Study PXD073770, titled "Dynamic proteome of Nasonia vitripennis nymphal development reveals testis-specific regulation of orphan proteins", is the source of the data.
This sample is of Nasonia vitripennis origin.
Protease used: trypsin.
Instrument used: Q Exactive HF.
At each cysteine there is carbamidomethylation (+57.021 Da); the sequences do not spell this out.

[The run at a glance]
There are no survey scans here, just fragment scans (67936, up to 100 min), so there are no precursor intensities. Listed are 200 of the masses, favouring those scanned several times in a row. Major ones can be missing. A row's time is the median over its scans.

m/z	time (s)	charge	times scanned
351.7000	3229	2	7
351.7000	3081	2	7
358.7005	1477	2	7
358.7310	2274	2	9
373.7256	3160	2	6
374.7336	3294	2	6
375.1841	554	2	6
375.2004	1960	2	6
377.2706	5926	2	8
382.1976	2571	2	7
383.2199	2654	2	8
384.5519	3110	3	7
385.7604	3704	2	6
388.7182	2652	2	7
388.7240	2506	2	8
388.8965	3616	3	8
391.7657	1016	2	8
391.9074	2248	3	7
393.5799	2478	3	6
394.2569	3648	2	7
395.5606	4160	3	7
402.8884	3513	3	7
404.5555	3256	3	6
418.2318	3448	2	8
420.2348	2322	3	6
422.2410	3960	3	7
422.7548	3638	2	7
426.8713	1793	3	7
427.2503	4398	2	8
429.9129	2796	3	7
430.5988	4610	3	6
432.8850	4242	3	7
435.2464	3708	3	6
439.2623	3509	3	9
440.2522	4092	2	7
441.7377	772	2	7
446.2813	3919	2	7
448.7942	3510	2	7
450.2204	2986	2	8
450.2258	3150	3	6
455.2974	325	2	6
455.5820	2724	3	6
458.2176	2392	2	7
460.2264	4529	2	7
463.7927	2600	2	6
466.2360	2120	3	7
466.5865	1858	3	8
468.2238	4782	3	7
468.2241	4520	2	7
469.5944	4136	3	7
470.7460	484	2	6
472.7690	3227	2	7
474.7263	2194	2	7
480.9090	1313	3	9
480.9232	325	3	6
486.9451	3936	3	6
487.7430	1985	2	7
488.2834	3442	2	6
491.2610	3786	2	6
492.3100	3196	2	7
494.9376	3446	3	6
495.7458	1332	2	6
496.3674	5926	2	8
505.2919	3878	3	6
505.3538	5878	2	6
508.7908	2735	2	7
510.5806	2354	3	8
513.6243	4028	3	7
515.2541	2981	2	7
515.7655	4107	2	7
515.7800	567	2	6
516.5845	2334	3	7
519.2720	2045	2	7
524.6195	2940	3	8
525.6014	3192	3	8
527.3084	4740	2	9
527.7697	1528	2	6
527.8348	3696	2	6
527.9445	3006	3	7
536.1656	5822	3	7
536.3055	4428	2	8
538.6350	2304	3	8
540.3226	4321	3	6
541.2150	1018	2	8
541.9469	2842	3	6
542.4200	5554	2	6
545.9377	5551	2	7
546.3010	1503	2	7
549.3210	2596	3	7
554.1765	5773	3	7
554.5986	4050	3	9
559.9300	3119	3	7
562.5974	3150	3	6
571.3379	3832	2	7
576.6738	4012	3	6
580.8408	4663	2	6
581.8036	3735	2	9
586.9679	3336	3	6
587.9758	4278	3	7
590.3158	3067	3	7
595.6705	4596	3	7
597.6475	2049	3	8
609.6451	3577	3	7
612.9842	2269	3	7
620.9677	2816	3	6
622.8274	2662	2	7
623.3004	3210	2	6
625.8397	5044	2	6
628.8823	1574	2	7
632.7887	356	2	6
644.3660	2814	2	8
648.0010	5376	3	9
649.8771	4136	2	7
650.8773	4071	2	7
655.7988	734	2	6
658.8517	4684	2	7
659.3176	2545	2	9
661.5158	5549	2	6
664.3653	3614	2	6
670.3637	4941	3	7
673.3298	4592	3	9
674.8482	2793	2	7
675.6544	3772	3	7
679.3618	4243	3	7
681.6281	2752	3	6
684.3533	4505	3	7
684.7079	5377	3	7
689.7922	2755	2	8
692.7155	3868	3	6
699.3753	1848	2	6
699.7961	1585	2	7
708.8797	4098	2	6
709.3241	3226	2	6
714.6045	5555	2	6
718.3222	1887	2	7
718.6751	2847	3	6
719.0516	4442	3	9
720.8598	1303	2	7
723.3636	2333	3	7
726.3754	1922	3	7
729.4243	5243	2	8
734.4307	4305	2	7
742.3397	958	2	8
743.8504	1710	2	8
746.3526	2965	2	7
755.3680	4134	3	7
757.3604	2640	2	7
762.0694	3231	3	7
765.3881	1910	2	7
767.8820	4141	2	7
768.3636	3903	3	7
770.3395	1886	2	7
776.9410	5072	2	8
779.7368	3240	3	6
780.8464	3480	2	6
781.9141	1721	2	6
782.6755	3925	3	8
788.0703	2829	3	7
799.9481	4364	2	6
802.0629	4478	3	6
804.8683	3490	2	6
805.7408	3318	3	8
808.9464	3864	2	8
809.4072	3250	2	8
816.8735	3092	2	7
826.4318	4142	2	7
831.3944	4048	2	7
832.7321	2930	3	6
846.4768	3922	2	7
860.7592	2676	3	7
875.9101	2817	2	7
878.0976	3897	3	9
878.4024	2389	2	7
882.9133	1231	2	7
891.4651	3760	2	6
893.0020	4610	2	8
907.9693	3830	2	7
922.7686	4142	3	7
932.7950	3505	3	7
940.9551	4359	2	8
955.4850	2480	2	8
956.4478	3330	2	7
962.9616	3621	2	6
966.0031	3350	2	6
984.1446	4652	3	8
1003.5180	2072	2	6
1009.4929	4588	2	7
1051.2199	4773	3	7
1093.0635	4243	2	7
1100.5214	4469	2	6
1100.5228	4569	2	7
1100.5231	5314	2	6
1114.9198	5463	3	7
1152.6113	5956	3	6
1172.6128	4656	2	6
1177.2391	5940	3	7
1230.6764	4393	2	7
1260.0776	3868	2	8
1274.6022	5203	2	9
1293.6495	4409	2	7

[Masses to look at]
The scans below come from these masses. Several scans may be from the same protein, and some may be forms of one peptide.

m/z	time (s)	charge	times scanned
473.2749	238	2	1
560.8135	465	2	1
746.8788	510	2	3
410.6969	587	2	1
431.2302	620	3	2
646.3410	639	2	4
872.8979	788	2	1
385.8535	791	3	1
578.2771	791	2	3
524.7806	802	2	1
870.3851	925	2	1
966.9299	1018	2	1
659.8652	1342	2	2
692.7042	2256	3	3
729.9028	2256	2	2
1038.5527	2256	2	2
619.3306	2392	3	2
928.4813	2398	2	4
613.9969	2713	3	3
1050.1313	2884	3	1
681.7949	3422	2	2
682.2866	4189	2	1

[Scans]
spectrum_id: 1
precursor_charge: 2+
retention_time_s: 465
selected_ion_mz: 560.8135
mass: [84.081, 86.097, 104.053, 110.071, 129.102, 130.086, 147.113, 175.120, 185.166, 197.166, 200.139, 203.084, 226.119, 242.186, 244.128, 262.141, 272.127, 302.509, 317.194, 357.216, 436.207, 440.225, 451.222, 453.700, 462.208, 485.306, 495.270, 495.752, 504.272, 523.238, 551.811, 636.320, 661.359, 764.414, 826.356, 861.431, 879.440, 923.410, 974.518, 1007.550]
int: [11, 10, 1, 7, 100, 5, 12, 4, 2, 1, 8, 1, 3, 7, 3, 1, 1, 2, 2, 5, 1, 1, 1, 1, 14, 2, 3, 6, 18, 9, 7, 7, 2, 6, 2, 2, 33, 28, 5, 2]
Labelled peaks: y1 +K at 147.113, y2 +D at 262.141, y4 +SS at 436.207, y5 +S at 523.238, y6 +I at 636.320, y7 +K at 764.414, y8 +D at 879.440, y8^2 at 440.225, y9 +K at 1007.550, y9^2 at 504.272, b2 +IK at 242.186, b3 +D at 357.216, b4 +K at 485.306, b9 at 974.518, y1-H2O at 129.102, y1-NH3 at 130.086, y2-H2O at 244.128, y8-H2O at 861.431, y9-H2O^2 at 495.270, y9-NH3^2 at 495.752, precursor-H2O^2 at 551.811, imm K-NH3 at 84.081, imm L/I at 86.097
Leading candidate: IKDKISSSDK
Confidence: 99%
Not ruled out: none
Source protein: Heat shock 70 kDa protein cognate 4 (100114493, A0A7M6UWG2)

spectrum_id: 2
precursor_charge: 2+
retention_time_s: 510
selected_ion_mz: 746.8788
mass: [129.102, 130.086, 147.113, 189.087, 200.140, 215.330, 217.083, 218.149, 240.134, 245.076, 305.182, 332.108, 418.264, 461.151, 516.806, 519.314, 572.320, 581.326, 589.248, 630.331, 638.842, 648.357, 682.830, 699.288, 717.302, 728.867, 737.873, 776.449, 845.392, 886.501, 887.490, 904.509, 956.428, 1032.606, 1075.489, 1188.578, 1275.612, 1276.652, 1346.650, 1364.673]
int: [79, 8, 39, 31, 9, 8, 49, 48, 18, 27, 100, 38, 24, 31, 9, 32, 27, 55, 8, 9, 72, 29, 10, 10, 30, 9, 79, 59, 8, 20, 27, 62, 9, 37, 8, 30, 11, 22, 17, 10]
Labelled peaks: y1 +K at 147.113, y2 +A at 218.149, y3 +S at 305.182, y4 +I at 418.264, y5 +T at 519.314, y6 +E at 648.357, y7 +K at 776.449, y8 +Q at 904.509, y9 +K at 1032.606, y9^2 at 516.806, y10^2 +E at 581.326, y11^2 +D at 638.842, b2 +SE at 217.083, b3 +D at 332.108, b4 +E at 461.151, b5 +K at 589.248, b6 +Q at 717.302, b7 +K at 845.392, b9 +ET at 1075.489, b10 +I at 1188.578, b11 +S at 1275.612, b12 +A at 1346.650, y1-H2O at 129.102, y1-NH3 at 130.086, y2-H2O at 200.140, y8-H2O at 886.501, y8-NH3 at 887.490, y10-H2O^2 at 572.320, y11-NH3^2 at 630.331, b6-H2O at 699.288, b8-H2O at 956.428, a2 at 189.087, precursor-H2O^2 at 737.873, ED internal at 245.076
Leading candidate: SEDEKQKETISAK
Confidence: 99%
Not ruled out: none
Source protein: Heat shock 70 kDa protein cognate 4 (100114493, A0A7M6UWG2)

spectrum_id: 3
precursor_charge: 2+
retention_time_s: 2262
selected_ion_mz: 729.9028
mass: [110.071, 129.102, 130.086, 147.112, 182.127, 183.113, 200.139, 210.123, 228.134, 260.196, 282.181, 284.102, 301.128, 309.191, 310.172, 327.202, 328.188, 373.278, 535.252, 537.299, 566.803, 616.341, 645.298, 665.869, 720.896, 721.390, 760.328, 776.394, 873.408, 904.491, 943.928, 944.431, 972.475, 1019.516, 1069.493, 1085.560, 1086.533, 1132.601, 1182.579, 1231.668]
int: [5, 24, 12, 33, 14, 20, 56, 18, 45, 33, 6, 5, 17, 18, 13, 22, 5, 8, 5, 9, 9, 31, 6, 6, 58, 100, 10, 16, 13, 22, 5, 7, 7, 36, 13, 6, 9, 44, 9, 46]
Labelled peaks: y1 +K at 147.112, y2 +I at 260.196, y3 +I at 373.278, y6 +CNE at 776.394, y7 +K at 904.491, y8 +D at 1019.516, y9 +L at 1132.601, y9^2 at 566.803, y10 +V at 1231.668, y10^2 at 616.341, y11^2 +V at 665.869, b2 +QV at 228.134, b3 +V at 327.202, y1-H2O at 129.102, y1-NH3 at 130.086, b2-H2O at 210.123, b3-H2O at 309.191, b3-NH3 at 310.172, b5-H2O at 537.299, b9-NH3 at 1069.493, b9-NH3^2 at 535.252, b10-NH3 at 1182.579, a2 at 200.139, precursor-H2O^2 at 720.896, precursor-NH3^2 at 721.390, VLD internal at 328.188
Leading candidate: QVVLDKCNEIIK
Confidence: 99%
Not ruled out: none
Source protein: Heat shock 70 kDa protein cognate 4 (100114493, A0A7M6UWG2)

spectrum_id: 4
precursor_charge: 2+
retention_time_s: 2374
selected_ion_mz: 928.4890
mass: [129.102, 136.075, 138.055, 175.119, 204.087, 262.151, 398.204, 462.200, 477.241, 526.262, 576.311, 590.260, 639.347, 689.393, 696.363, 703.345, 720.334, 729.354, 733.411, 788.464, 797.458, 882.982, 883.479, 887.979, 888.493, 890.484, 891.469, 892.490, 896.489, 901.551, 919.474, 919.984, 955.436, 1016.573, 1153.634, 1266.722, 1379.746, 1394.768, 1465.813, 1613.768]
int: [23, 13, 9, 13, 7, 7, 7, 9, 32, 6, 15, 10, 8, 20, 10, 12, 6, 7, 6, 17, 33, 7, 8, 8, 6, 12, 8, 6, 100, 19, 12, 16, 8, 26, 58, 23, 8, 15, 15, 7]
Labelled peaks: y1 +R at 175.119, y5 at 477.241, y6 +V at 576.311, y7 +L at 689.393, y8 +V at 788.464, y9 +I at 901.551, y10 +D at 1016.573, y11 +H at 1153.634, y12 +I at 1266.722, y13 +Q at 1394.768, y14 +A at 1465.813, y14^2 at 733.411, y15^2 +K at 797.458, b4 at 462.200, b5 +Q at 590.260, b6 +I at 703.345, b8 +HD at 955.436, b12 at 1379.746, b4-CH4SO at 398.204, b5-CH4SO at 526.262, b6-CH4SO at 639.347, precursor-CH4SO^2 at 896.489, precursor-H2O^2 at 919.474, precursor-NH3^2 at 919.984
Leading candidate: M(ox)DKAQIHDIVLVGGSTR
Confidence: 99%
Not ruled out: none
Source protein: Heat shock 70 kDa protein cognate 4 (100114493, A0A7M6UWG2)

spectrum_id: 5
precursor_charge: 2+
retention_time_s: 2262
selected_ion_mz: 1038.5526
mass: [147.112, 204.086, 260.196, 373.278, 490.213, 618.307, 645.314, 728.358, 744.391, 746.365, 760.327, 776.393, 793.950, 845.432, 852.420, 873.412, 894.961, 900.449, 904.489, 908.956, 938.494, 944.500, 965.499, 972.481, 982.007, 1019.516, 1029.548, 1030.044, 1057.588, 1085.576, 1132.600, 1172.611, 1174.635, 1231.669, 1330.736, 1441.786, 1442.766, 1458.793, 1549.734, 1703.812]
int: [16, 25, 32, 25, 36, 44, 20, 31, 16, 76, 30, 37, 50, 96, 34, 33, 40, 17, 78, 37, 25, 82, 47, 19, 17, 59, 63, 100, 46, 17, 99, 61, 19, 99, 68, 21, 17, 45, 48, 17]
Against scan 3, this peptide measures about 617.30 Da heavier. Shared peaks include that scan's y1, y2, y3, y6, y7, y8, y9 and y10. Shifted by that mass: that scan's b2 to 845.432 (b8 here), b3 to 944.500 (b9 here).
Labelled peaks: y1 +K at 147.112, y2 +I at 260.196, y3 +I at 373.278, y6 +CNE at 776.393, y7 +K at 904.489, y8 +D at 1019.516, y9 +L at 1132.600, y10 +V at 1231.669, y11 +V at 1330.736, y12 +Q at 1458.793, y13^2 +K at 793.950, y16^2 +SSD at 938.494, y17^2 +S at 982.007, b5 at 490.213, b6 +K at 618.307, b7 +Q at 746.365, b8 +V at 845.432, b9 +V at 944.500, b10 +L at 1057.588, b11 +D at 1172.611, b15 at 1703.812, b15^2 at 852.420, b16^2 +I at 908.956, b17^2 +I at 965.499, b7-H2O at 728.358, b16-NH3^2 at 900.449, precursor-H2O^2 at 1029.548, precursor-NH3^2 at 1030.044
Leading candidate: ISSSDKQVVLDKCNEIIK
Confidence: 99%
Not ruled out: none
Source protein: Heat shock 70 kDa protein cognate 4 (100114493, A0A7M6UWG2)

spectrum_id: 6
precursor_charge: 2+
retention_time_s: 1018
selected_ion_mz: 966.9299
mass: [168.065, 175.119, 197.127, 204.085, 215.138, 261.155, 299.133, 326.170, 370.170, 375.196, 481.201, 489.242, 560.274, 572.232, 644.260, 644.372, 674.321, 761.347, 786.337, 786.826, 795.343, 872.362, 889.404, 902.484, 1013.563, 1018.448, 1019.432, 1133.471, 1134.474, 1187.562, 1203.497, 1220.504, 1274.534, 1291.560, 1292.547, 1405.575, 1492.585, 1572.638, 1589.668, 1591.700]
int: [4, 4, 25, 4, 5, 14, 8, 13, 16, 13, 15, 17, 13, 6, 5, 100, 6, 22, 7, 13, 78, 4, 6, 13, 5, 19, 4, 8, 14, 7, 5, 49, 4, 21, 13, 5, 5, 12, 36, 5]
Labelled peaks: y2 +NK at 261.155, y3 +N at 375.196, y4 +N at 489.242, y5 +A at 560.274, y6 +N at 674.321, y7 +S at 761.347, y8 +Q at 889.404, y9 +E at 1018.448, y10 +D at 1133.471, y11 +S at 1220.504, y12 +A at 1291.560, y13 +N at 1405.575, y15 +PS at 1589.668, y15^2 at 795.343, b2 +IT at 215.138, y11-NH3 at 1203.497, y12-NH3 at 1274.534, y15-NH3 at 1572.638, y15-H2O^2 at 786.337, y15-NH3^2 at 786.826, b2-H2O at 197.127, b3-H2O at 326.170, PSN internal at 299.133, PSNA internal at 370.170
Leading candidate: ITEPSNASDEQSNANNNK
Confidence: 99%
Not ruled out: none
Source protein: Eukaryotic translation initiation factor 4E transporter (A0A7M7Q968)

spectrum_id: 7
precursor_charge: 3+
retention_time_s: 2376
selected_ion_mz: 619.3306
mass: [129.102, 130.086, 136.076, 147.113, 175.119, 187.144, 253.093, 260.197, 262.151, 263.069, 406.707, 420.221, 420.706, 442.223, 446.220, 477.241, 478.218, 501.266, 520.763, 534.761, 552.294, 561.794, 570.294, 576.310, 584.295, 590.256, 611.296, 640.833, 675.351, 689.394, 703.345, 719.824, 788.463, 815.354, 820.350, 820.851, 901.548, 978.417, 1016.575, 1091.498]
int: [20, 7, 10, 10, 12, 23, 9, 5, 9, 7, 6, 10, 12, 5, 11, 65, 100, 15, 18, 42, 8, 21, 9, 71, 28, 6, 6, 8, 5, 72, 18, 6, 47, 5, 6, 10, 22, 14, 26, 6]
Same neutral mass as scan 4, in a different charge state and at about the same time. Recurring here: scan 4's b6, y1, y5, y6, y7, y8, y9 and y10.
Labelled peaks: y1 +R at 175.119, y4 +GST at 420.221, y5 +G at 477.241, y6 +V at 576.310, y7 +L at 689.394, y8 +V at 788.463, y9 +I at 901.548, y10 +D at 1016.575, b2 +M(ox)D at 263.069, b5 +KAQ at 590.256, b6 +I at 703.345, b7^2 +H at 420.706, b8^2 +D at 478.218, b9^2 +I at 534.761, b10^2 +V at 584.295, b11^2 +L at 640.833, a6 at 675.351, HD internal at 253.093
Leading candidate: M(ox)DKAQIHDIVLVGGSTR
Confidence: 99%
Not ruled out: none
Source protein: Heat shock 70 kDa protein cognate 4 (100114493, A0A7M6UWG2)

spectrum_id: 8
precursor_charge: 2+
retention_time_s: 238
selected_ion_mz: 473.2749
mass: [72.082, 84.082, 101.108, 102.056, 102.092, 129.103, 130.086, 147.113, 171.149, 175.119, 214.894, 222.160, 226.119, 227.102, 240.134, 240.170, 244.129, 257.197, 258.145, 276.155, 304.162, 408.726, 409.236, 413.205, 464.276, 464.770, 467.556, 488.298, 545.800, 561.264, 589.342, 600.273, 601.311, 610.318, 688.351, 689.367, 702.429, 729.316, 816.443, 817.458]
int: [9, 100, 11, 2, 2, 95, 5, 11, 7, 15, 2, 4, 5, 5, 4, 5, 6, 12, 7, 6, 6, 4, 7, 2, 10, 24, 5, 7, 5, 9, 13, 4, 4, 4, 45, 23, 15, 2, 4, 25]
Labelled peaks: y1 +R at 175.119, y4 +ANK at 488.298, y5 +T at 589.342, y6 +L at 702.429, y7 +D at 817.458, y7^2 at 409.236, b2 +KD at 244.129, b2-H2O at 226.119, b2-NH3 at 227.102, a1 at 101.108, precursor-H2O^2 at 464.276, precursor-NH3^2 at 464.770, imm K-NH3 at 84.082
Leading candidate: KDLTANKR
Confidence: 90%
Not ruled out: none
Source protein: Heat shock 70 kDa protein cognate 4 (100114493, A0A7M6UWG2)

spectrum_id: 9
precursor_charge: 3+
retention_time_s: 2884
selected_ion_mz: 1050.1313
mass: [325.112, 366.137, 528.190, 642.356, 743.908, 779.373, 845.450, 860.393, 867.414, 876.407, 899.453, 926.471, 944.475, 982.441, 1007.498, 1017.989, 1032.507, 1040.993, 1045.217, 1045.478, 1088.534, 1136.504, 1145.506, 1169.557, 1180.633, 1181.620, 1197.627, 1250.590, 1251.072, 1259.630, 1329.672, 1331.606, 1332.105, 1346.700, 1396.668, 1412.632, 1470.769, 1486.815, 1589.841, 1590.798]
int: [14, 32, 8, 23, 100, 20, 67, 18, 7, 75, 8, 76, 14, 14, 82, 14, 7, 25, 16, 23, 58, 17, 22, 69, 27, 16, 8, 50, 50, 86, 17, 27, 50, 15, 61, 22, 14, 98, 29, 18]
Labelled peaks: no assignments
Leading candidate: unassigned

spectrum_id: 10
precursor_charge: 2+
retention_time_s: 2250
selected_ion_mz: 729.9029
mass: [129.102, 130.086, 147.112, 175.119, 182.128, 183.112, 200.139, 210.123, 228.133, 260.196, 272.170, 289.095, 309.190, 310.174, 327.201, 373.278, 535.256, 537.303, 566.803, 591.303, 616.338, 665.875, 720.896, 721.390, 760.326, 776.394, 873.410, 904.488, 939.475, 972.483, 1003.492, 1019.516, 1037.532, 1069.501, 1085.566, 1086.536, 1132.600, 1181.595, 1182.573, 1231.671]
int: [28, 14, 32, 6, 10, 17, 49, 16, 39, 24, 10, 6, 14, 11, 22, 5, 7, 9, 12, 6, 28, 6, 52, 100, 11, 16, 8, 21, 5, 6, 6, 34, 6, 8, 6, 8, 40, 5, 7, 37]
The same precursor as scan 3 and at about the same time. The peaks in common include scan 3's y6, y7, y8, y9, y9^2, y10, y10^2 and y11^2.
Labelled peaks: y1 +K at 147.112, y2 +I at 260.196, y3 +I at 373.278, y6 +CNE at 776.394, y7 +K at 904.488, y8 +D at 1019.516, y9 +L at 1132.600, y9^2 at 566.803, y10 +V at 1231.671, y10^2 at 616.338, y11^2 +V at 665.875, b2 +QV at 228.133, b3 +V at 327.201, y1-H2O at 129.102, y1-NH3 at 130.086, b2-H2O at 210.123, b3-H2O at 309.190, b3-NH3 at 310.174, b5-H2O at 537.303, b8-H2O at 939.475, b9-NH3 at 1069.501, b9-NH3^2 at 535.256, b10-H2O at 1181.595, b10-NH3 at 1182.573, b10-H2O^2 at 591.303, a2 at 200.139, precursor-H2O^2 at 720.896, precursor-NH3^2 at 721.390
Leading candidate: QVVLDKCNEIIK
Confidence: 99%
Not ruled out: none
Source protein: Heat shock 70 kDa protein cognate 4 (100114493, A0A7M6UWG2)

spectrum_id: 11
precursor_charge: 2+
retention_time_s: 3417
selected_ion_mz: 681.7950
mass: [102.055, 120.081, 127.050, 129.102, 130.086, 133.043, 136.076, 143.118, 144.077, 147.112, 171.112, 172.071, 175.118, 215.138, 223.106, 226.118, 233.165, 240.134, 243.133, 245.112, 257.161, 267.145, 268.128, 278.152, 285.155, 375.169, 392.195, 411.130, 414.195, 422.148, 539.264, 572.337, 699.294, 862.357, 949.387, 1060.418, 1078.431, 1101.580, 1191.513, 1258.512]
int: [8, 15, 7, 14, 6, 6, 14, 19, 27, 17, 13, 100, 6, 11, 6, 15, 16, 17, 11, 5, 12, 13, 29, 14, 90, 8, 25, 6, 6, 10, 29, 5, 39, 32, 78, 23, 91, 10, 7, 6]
Labelled peaks: y1 +K at 147.112, y2 +M at 278.152, y3 +N at 392.195, y4 +F at 539.264, y5 +C at 699.294, y6 +Y at 862.357, y7 +S at 949.387, y8 +E at 1078.431, y9 +L at 1191.513, b2 +NG at 172.071, b3 +L at 285.155, b4 +E at 414.195, y1-H2O at 129.102, y1-NH3 at 130.086, y3-NH3 at 375.169, y8-H2O at 1060.418, b3-H2O at 267.145, b3-NH3 at 268.128, a2 at 144.077, a3 at 257.161, GL-CO internal at 143.118, GL internal at 171.112, LE-CO internal at 215.138, LE internal at 243.133, SYC internal at 411.130, CFN internal at 422.148, imm E at 102.055, imm F at 120.081, imm C(cam) at 133.043, imm Y at 136.076
Leading candidate: NGLESYCFNMK
Confidence: 99%
Not ruled out: none
Source protein: Heat shock 70 kDa protein cognate 4 (100114493, A0A7M6UWG2)

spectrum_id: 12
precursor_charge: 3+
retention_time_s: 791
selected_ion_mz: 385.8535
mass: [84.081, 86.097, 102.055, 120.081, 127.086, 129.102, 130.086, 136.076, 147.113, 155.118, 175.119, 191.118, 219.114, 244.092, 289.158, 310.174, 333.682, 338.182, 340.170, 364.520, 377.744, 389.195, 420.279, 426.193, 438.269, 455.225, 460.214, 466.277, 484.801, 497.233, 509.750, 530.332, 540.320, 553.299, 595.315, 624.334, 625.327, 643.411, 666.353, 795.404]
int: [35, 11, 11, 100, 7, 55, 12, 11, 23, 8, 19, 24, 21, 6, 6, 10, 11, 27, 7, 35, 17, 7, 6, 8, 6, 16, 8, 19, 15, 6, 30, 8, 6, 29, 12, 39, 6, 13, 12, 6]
Labelled peaks: y1 +R at 175.119, y2 +Y at 338.182, y3 +K at 466.277, y4 +E at 595.315, y5 +A at 666.353, y5^2 at 333.682, y6 +E at 795.404, y7^2 +N at 455.225, y4-H2O^2 at 289.158, y6-H2O^2 at 389.195, b5-CH4SO at 497.233, a2 at 219.114, precursor-CH4SO^3 at 364.520, imm K-NH3 at 84.081, imm E at 102.055, imm Y at 136.076
Leading candidate: M(ox)VNEAEKYR
Confidence: 98%
Not ruled out: none
Source protein: Heat shock 70 kDa protein cognate 4 (100114493, A0A7M6UWG2)

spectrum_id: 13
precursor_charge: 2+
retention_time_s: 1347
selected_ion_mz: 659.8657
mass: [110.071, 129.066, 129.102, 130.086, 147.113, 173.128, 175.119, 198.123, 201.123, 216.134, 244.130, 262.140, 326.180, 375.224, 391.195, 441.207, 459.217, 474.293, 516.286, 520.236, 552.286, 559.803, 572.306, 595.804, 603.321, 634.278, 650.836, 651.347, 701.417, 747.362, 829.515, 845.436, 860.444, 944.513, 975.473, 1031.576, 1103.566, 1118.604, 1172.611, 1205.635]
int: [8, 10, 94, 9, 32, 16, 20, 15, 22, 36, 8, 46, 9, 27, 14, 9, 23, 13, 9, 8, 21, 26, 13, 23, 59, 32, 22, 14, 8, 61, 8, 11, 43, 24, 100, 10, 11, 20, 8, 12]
Against scan 5, this peptide measures about 757.37 Da lighter. Shared peaks include scan 5's b8, b9, b11 and y1. Moved by the same mass, divided by the ion's charge: that scan's y8 to 262.140 (y2 here), y9 to 375.224 (y3 here), y10 to 474.293 (y4 here), y12 to 701.417 (y6 here), y16^2 to 559.803 (y10^2 here).
Labelled peaks: y1 +K at 147.113, y2 +D at 262.140, y3 +L at 375.224, y4 +V at 474.293, y6 +QV at 701.417, y7 +K at 829.515, y9 +SD at 1031.576, y9^2 at 516.286, y10 +S at 1118.604, y10^2 at 559.803, y11 +S at 1205.635, y11^2 at 603.321, b2 +IS at 201.123, b8 at 845.436, b9 +V at 944.513, b11 +LD at 1172.611, y1-H2O at 129.102, y1-NH3 at 130.086, y2-H2O at 244.130, a2 at 173.128, precursor-NH3^2 at 651.347
Leading candidate: ISSSDKQVVLDK
Confidence: 99%
Not ruled out: none
Source protein: Heat shock 70 kDa protein cognate 4 (100114493, A0A7M6UWG2)
Apparently also in the isolation window: GASKDILNESER, charge 2, m/z 659.83; its peaks: b2 at 129.066, y1 at 175.119, y3 at 391.195, b5 at 459.217, y4 at 520.236, b6 at 572.306, y5 at 634.278, y6 at 747.362, y7 at 860.444, y8 at 975.473, y9 at 1103.566

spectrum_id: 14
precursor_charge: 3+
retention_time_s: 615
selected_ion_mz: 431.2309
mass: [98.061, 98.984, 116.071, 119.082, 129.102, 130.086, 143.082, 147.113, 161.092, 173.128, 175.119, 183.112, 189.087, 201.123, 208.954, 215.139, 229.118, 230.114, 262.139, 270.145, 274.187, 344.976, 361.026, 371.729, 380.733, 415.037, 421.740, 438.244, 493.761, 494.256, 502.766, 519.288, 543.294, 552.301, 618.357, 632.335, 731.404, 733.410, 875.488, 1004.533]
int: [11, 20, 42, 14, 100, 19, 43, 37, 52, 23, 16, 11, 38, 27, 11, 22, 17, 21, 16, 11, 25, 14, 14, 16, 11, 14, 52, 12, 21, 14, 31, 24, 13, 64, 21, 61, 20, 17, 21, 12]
Labelled peaks: y1 +K at 147.113, y2 +D at 262.139, y6^2 at 380.733, y7 +D at 875.488, y7^2 at 438.244, y8 +E at 1004.533, y8^2 at 502.766, y9^2 +V at 552.301, b2 +ST at 189.087, y1-H2O at 129.102, y1-NH3 at 130.086, y6-H2O^2 at 371.729, y8-H2O^2 at 493.761, y8-NH3^2 at 494.256, y9-H2O^2 at 543.294, b3-H2O at 270.145, a2 at 161.092
Leading candidate: STVEDEKIKDK
Confidence: 50%
Not ruled out: STVEDEKLKDK (prob. 50%)
Source protein: Heat shock 70 kDa protein cognate 4 (100114493, A0A7M6UWG2)

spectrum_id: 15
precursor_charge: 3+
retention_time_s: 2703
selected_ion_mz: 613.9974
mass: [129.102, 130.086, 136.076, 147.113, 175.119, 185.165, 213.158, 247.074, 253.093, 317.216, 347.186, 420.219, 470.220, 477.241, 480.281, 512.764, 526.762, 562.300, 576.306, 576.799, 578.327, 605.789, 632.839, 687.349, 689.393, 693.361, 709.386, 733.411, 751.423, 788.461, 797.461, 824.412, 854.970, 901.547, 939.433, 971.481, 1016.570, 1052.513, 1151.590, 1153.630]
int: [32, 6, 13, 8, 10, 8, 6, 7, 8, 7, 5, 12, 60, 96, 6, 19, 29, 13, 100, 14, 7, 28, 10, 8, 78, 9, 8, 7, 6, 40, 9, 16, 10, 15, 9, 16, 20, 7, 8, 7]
Compared with scan 4, the neutral mass is about 15.99 Da lighter. The peaks in common include that scan's y6, y7, y8, y9, y10, y11, y14^2 and y15^2. Moved by the same mass: scan 4's b6 to 687.349, b8 to 939.433.
Labelled peaks: y1 +R at 175.119, y4 +GST at 420.219, y5 +G at 477.241, y6 +V at 576.306, y7 +L at 689.393, y8 +V at 788.461, y9 +I at 901.547, y10 +D at 1016.570, y11 +H at 1153.630, y14^2 +AQI at 733.411, y15^2 +K at 797.461, y16^2 +D at 854.970, b2 +MD at 247.074, b6 at 687.349, b7 +H at 824.412, b8 +D at 939.433, b8^2 at 470.220, b9 +I at 1052.513, b9^2 at 526.762, b10 +V at 1151.590, b11^2 +L at 632.839, IV-CO internal at 185.165, IV internal at 213.158, HD internal at 253.093
Leading candidate: MDKAQIHDIVLVGGSTR
Confidence: 99%
Not ruled out: none
Source protein: Heat shock 70 kDa protein cognate 4 (100114493, A0A7M6UWG2)

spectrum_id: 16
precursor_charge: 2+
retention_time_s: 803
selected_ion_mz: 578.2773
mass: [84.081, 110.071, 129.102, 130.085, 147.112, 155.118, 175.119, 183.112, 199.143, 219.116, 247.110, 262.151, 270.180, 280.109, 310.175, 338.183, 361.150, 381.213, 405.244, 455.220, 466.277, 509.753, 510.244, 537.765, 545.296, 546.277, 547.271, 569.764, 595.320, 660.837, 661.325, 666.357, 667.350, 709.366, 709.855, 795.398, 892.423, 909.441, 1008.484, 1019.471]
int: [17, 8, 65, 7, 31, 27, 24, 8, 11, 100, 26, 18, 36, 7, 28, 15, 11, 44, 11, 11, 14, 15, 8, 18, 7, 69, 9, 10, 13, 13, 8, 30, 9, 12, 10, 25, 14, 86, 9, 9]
Same neutral mass as scan 12, at another charge and at about the same time. Recurring here: scan 12's y1, y2, y3, y4, y5, y6 and y7^2.
Labelled peaks: y1 +R at 175.119, y2 +Y at 338.183, y3 +K at 466.277, y4 +E at 595.320, y5 +A at 666.357, y6 +E at 795.398, y7 +N at 909.441, y7^2 at 455.220, b2 +M(ox)V at 247.110, b3 +N at 361.150, y7-NH3 at 892.423, b2-CH4SO at 183.112, a2 at 219.116, precursor-CH4SO^2 at 546.277, precursor-NH3^2 at 569.764, imm K-NH3 at 84.081
Leading candidate: M(ox)VNEAEKYR
Confidence: 99%
Not ruled out: none
Source protein: Heat shock 70 kDa protein cognate 4 (100114493, A0A7M6UWG2)

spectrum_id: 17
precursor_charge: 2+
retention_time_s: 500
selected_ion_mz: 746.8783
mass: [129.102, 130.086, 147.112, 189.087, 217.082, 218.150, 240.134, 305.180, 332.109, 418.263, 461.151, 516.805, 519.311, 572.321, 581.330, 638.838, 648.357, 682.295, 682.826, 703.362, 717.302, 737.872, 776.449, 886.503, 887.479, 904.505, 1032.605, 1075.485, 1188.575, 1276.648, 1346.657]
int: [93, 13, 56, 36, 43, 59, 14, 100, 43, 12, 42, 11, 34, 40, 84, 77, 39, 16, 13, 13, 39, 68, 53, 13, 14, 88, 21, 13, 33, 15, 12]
Same precursor as scan 2 and at about the same time. Recurring here: that scan's y5, y6, y7, y8, y9, y9^2, y10^2 and y11^2.
Labelled peaks: y1 +K at 147.112, y2 +A at 218.150, y3 +S at 305.180, y4 +I at 418.263, y5 +T at 519.311, y6 +E at 648.357, y7 +K at 776.449, y8 +Q at 904.505, y9 +K at 1032.605, y9^2 at 516.805, y10^2 +E at 581.330, y11^2 +D at 638.838, y12^2 +E at 703.362, b2 +SE at 217.082, b3 +D at 332.109, b4 +E at 461.151, b6 +KQ at 717.302, b9 +KET at 1075.485, b10 +I at 1188.575, b12 +SA at 1346.657, y1-H2O at 129.102, y1-NH3 at 130.086, y8-H2O at 886.503, y8-NH3 at 887.479, y10-H2O^2 at 572.321, a2 at 189.087, precursor-H2O^2 at 737.872
Leading candidate: SEDEKQKETISAK
Confidence: 99%
Not ruled out: none
Source protein: Heat shock 70 kDa protein cognate 4 (100114493, A0A7M6UWG2)

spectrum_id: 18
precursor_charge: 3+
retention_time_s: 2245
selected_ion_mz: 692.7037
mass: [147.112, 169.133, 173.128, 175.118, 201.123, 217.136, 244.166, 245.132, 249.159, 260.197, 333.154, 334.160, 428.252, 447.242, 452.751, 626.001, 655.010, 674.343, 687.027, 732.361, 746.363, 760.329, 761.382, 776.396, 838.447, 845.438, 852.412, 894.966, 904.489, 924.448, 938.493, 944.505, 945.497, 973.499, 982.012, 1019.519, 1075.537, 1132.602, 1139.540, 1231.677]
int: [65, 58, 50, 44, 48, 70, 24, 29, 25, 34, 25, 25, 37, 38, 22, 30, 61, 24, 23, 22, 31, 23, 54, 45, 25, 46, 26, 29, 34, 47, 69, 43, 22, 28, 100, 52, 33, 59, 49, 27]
The same neutral mass as scan 5, in a different charge state and at about the same time. Shared peaks include scan 5's y2, y6, y7, y8, y9, y10, y16^2 and y17^2.
Labelled peaks: y1 +K at 147.112, y2 +I at 260.197, y6 at 776.396, y7 +K at 904.489, y7^2 at 452.751, y8 +D at 1019.519, y9 +L at 1132.602, y10 +V at 1231.677, y16^2 at 938.493, y16^3 at 626.001, y17^2 +S at 982.012, y17^3 at 655.010, b2 +IS at 201.123, b7 at 746.363, b8 +V at 845.438, b9 +V at 944.505, b15^2 at 852.412, y17-NH3^2 at 973.499, a2 at 173.128, precursor-NH3^3 at 687.027
Leading candidate: ISSSDKQVVLDKCNEIIK
Confidence: 99%
Not ruled out: none
Source protein: Heat shock 70 kDa protein cognate 4 (100114493, A0A7M6UWG2)

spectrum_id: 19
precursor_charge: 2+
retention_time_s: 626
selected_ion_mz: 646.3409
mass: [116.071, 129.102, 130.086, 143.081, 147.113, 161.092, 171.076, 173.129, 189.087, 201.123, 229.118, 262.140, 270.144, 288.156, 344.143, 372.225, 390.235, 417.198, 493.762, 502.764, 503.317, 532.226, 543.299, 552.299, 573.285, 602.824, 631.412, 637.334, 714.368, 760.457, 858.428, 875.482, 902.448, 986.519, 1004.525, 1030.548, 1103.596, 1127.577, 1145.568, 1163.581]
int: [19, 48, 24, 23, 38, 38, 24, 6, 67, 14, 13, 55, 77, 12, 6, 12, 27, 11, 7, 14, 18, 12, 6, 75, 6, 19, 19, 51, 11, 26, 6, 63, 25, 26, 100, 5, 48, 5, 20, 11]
Labelled peaks: y1 +K at 147.113, y2 +D at 262.140, y3 +K at 390.235, y4 +I at 503.317, y5 +K at 631.412, y6 +E at 760.457, y7 +D at 875.482, y8 +E at 1004.525, y8^2 at 502.764, y9 +V at 1103.596, y9^2 at 552.299, y10^2 +T at 602.824, b2 +ST at 189.087, b3 +V at 288.156, b4 +E at 417.198, b5 +D at 532.226, b8 +EKI at 902.448, b9 +K at 1030.548, b10 +D at 1145.568, b10^2 at 573.285, y1-H2O at 129.102, y1-NH3 at 130.086, y3-H2O at 372.225, y8-H2O at 986.519, y8-H2O^2 at 493.762, y9-H2O^2 at 543.299, b2-H2O at 171.076, b3-H2O at 270.144, a2 at 161.092, precursor-H2O^2 at 637.334, TV-CO internal at 173.129, TV internal at 201.123, VE internal at 229.118, VED internal at 344.143
Leading candidate: STVEDEKIKDK
Confidence: 50%
Not ruled out: STVEDEKLKDK (prob. 50%)
Source protein: Heat shock 70 kDa protein cognate 4 (100114493, A0A7M6UWG2)

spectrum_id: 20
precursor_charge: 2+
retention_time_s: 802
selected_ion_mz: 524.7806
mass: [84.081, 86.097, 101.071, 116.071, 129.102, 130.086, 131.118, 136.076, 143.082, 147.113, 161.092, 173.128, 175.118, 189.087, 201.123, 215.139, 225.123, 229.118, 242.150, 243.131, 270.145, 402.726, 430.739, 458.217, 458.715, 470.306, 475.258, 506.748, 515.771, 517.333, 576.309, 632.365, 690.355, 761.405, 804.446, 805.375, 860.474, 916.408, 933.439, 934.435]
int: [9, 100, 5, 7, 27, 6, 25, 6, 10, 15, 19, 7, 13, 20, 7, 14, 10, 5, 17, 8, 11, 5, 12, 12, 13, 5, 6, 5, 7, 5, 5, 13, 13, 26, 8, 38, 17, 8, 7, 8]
Labelled peaks: y1 +K at 147.113, y4 +EKI at 517.333, y5 +D at 632.365, y6 +E at 761.405, y7 +V at 860.474, y7^2 at 430.739, b2 +ST at 189.087, y1-H2O at 129.102, y1-NH3 at 130.086, b3-H2O at 270.145, a2 at 161.092, precursor-H2O^2 at 515.771, TV-CO internal at 173.128, TV internal at 201.123, VE internal at 229.118, imm K-NH3 at 84.081, imm L/I at 86.097
Leading candidate: STVEDEKIK
Confidence: 50%
Not ruled out: STVEDEKLK (prob. 50%)
Source protein: Heat shock 70 kDa protein cognate 4 (100114493, A0A7M6UWG2)

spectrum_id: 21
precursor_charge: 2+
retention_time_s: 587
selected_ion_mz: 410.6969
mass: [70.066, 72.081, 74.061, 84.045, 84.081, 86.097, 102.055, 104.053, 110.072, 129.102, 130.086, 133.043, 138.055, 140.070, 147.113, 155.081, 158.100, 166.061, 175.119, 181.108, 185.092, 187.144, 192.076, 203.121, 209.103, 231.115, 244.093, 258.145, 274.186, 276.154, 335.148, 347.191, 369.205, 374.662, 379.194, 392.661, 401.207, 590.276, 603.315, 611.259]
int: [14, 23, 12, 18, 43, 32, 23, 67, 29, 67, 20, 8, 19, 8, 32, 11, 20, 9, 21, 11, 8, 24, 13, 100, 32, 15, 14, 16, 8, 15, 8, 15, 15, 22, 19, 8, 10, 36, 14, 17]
Labelled peaks: y1 +K at 147.113, y2 +E at 276.154, y3 +A at 347.191, y5 +NE at 590.276, b2 +MV at 231.115, y1-H2O at 129.102, y1-NH3 at 130.086, y2-H2O at 258.145, a2 at 203.121, imm V at 72.081, imm E-H2O at 84.045, imm K-NH3 at 84.081, imm E at 102.055, imm M at 104.053
Leading candidate: MVNEAEK
Confidence: 99%
Not ruled out: none
Source protein: Heat shock 70 kDa protein cognate 4 (100114493, A0A7M6UWG2)

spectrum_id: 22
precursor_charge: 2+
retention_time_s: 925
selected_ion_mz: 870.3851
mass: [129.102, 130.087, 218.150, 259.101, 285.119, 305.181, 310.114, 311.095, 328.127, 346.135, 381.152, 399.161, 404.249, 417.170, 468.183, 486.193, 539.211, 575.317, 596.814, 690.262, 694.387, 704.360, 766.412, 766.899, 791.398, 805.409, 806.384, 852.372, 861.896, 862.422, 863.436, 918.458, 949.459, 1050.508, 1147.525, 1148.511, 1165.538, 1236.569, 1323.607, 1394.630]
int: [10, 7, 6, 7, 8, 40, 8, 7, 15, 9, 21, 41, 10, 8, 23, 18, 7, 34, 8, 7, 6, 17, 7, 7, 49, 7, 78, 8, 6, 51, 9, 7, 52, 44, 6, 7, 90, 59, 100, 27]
Labelled peaks: y2 +AK at 218.150, y3 +S at 305.181, y4 +V at 404.249, y6 +GN at 575.317, y7 +E at 704.360, y8 +S at 791.398, y9 +A at 862.422, y10 +S at 949.459, y11 +T at 1050.508, y12 +D at 1165.538, y13 +A at 1236.569, y14 +S at 1323.607, y15 +A at 1394.630, b4 at 259.101, b5 +S at 346.135, b6 +A at 417.170, b9 +SAD at 690.262, y1-H2O at 129.102, y1-NH3 at 130.087, y12-H2O at 1147.525, y12-NH3 at 1148.511, b5-H2O at 328.127, b6-H2O at 399.161, b7-H2O at 486.193
Leading candidate: SGGGSASADTSASEGNVSAK
Confidence: 99%
Not ruled out: none
Source protein: Eukaryotic translation initiation factor 4E transporter (A0A7M7Q968)

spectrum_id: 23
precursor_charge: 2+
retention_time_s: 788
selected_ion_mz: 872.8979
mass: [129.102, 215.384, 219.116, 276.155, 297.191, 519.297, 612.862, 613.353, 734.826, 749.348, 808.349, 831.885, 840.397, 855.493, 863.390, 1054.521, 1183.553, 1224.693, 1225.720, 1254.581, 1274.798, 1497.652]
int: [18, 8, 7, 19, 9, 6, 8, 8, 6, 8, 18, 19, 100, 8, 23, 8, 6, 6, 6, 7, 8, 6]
Labelled peaks: y2 +EK at 276.155, y8 at 1054.521, y9 +E at 1183.553, y10 +A at 1254.581, y12 +NE at 1497.652, y12^2 at 749.348, b12^2 at 734.826, y1-H2O at 129.102, a2 at 219.116, precursor-CH4SO^2 at 840.397, precursor-H2O^2 at 863.390
Leading candidate: M(ox)VNEAEKYRSEDEK picked at isotope +1
Confidence: 90%
Not ruled out: none
Source protein: Heat shock 70 kDa protein cognate 4 (100114493, A0A7M6UWG2)

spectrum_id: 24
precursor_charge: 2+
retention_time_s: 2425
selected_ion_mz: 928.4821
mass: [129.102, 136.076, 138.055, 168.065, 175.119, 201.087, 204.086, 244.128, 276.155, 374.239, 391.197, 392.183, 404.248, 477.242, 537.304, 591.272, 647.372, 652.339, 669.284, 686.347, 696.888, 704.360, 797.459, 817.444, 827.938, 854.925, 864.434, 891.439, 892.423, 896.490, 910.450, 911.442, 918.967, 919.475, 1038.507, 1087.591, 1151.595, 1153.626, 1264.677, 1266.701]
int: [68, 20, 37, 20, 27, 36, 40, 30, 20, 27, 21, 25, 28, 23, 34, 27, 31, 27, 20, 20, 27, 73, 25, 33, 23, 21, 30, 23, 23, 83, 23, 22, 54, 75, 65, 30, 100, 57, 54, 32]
Same precursor as scan 4. Recurring here: that scan's y1, y5, y11, y12 and y15^2.
Labelled peaks: y1 +R at 175.119, y5 at 477.242, y11 at 1153.626, y12 +I at 1266.701, y15^2 +KAQ at 797.459, precursor-CH4SO^2 at 896.490, precursor-H2O^2 at 919.475
Leading candidate: M(ox)DKAQIHDIVLVGGSTR
Confidence: 90%
Not ruled out: none
Source protein: Heat shock 70 kDa protein cognate 4 (100114493, A0A7M6UWG2)

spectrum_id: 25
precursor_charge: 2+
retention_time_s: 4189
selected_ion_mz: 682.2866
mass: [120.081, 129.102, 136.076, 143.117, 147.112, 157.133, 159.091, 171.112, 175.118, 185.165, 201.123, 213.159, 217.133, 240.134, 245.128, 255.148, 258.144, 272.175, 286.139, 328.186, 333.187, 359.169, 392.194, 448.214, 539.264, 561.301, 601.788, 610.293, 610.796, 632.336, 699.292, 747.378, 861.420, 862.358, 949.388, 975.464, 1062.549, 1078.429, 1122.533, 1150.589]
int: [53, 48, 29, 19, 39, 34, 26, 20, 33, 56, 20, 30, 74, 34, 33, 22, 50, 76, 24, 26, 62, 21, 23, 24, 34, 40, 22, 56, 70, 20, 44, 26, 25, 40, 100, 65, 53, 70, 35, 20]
Against scan 11, this peptide measures about 0.98 Da heavier. Shared peaks include that scan's y1, y3, y4, y5, y6, y7 and y8. Shifted by that mass: that scan's b3 to 286.139.
Labelled peaks: y1 +K at 147.112, y3 +NM at 392.194, y4 +F at 539.264, y5 +C at 699.292, y6 +Y at 862.358, y7 +S at 949.388, y8 +E at 1078.429, b3 +N(deam)GL at 286.139, y1-H2O at 129.102, a3 at 258.144, imm F at 120.081, imm Y at 136.076
Leading candidate: N(deam)GLESYCFNMK
Confidence: 98%
Not ruled out: none
Source protein: Heat shock 70 kDa protein cognate 4 (100114493, A0A7M6UWG2)

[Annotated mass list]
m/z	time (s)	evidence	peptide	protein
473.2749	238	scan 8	KDLTANKR	Heat shock 70 kDa protein cognate 4 (A0A7M6UWG2)
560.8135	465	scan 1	IKDKISSSDK	Heat shock 70 kDa protein cognate 4 (A0A7M6UWG2)
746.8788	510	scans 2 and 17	SEDEKQKETISAK	Heat shock 70 kDa protein cognate 4 (A0A7M6UWG2)
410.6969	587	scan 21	MVNEAEK	Heat shock 70 kDa protein cognate 4 (A0A7M6UWG2)
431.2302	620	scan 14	STVEDEKIKDK (I or L uncertain)	Heat shock 70 kDa protein cognate 4 (A0A7M6UWG2)
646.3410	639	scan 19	STVEDEKIKDK (I or L uncertain)	Heat shock 70 kDa protein cognate 4 (A0A7M6UWG2)
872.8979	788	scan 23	M(ox)VNEAEKYRSEDEK picked at isotope +1	Heat shock 70 kDa protein cognate 4 (A0A7M6UWG2)
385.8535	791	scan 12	M(ox)VNEAEKYR	Heat shock 70 kDa protein cognate 4 (A0A7M6UWG2)
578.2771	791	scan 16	M(ox)VNEAEKYR	Heat shock 70 kDa protein cognate 4 (A0A7M6UWG2)
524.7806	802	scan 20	STVEDEKIK (I or L uncertain)	Heat shock 70 kDa protein cognate 4 (A0A7M6UWG2)
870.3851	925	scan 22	SGGGSASADTSASEGNVSAK	Eukaryotic translation initiation factor 4E transporter (A0A7M7Q968)
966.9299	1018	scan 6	ITEPSNASDEQSNANNNK	Eukaryotic translation initiation factor 4E transporter (A0A7M7Q968)
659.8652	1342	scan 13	ISSSDKQVVLDK	Heat shock 70 kDa protein cognate 4 (A0A7M6UWG2)
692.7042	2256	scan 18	ISSSDKQVVLDKCNEIIK	Heat shock 70 kDa protein cognate 4 (A0A7M6UWG2)
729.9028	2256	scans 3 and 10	QVVLDKCNEIIK	Heat shock 70 kDa protein cognate 4 (A0A7M6UWG2)
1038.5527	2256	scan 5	ISSSDKQVVLDKCNEIIK	Heat shock 70 kDa protein cognate 4 (A0A7M6UWG2)
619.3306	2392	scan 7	M(ox)DKAQIHDIVLVGGSTR	Heat shock 70 kDa protein cognate 4 (A0A7M6UWG2)
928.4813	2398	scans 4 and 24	M(ox)DKAQIHDIVLVGGSTR	Heat shock 70 kDa protein cognate 4 (A0A7M6UWG2)
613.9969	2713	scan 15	MDKAQIHDIVLVGGSTR	Heat shock 70 kDa protein cognate 4 (A0A7M6UWG2)
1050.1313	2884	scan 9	not assigned	-
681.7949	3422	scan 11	NGLESYCFNMK	Heat shock 70 kDa protein cognate 4 (A0A7M6UWG2)
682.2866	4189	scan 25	N(deam)GLESYCFNMK	Heat shock 70 kDa protein cognate 4 (A0A7M6UWG2)

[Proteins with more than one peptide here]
- Scans 1, 2, 3, 4, 5, 7, 8, 10, 11, 12, 13, 14, 15, 16, 17, 18, 19, 20, 21, 23, 24 and 25: 13 peptides of Heat shock 70 kDa protein cognate 4 (100114493, A0A7M6UWG2). These scans cover residues 251-258, 326-342 and 518-579 of its 655 residues.
- Scans 6 and 22: 2 peptides of Eukaryotic translation initiation factor 4E transporter (A0A7M7Q968). These scans cover residues 156-175 and 540-557 of its 1401 residues.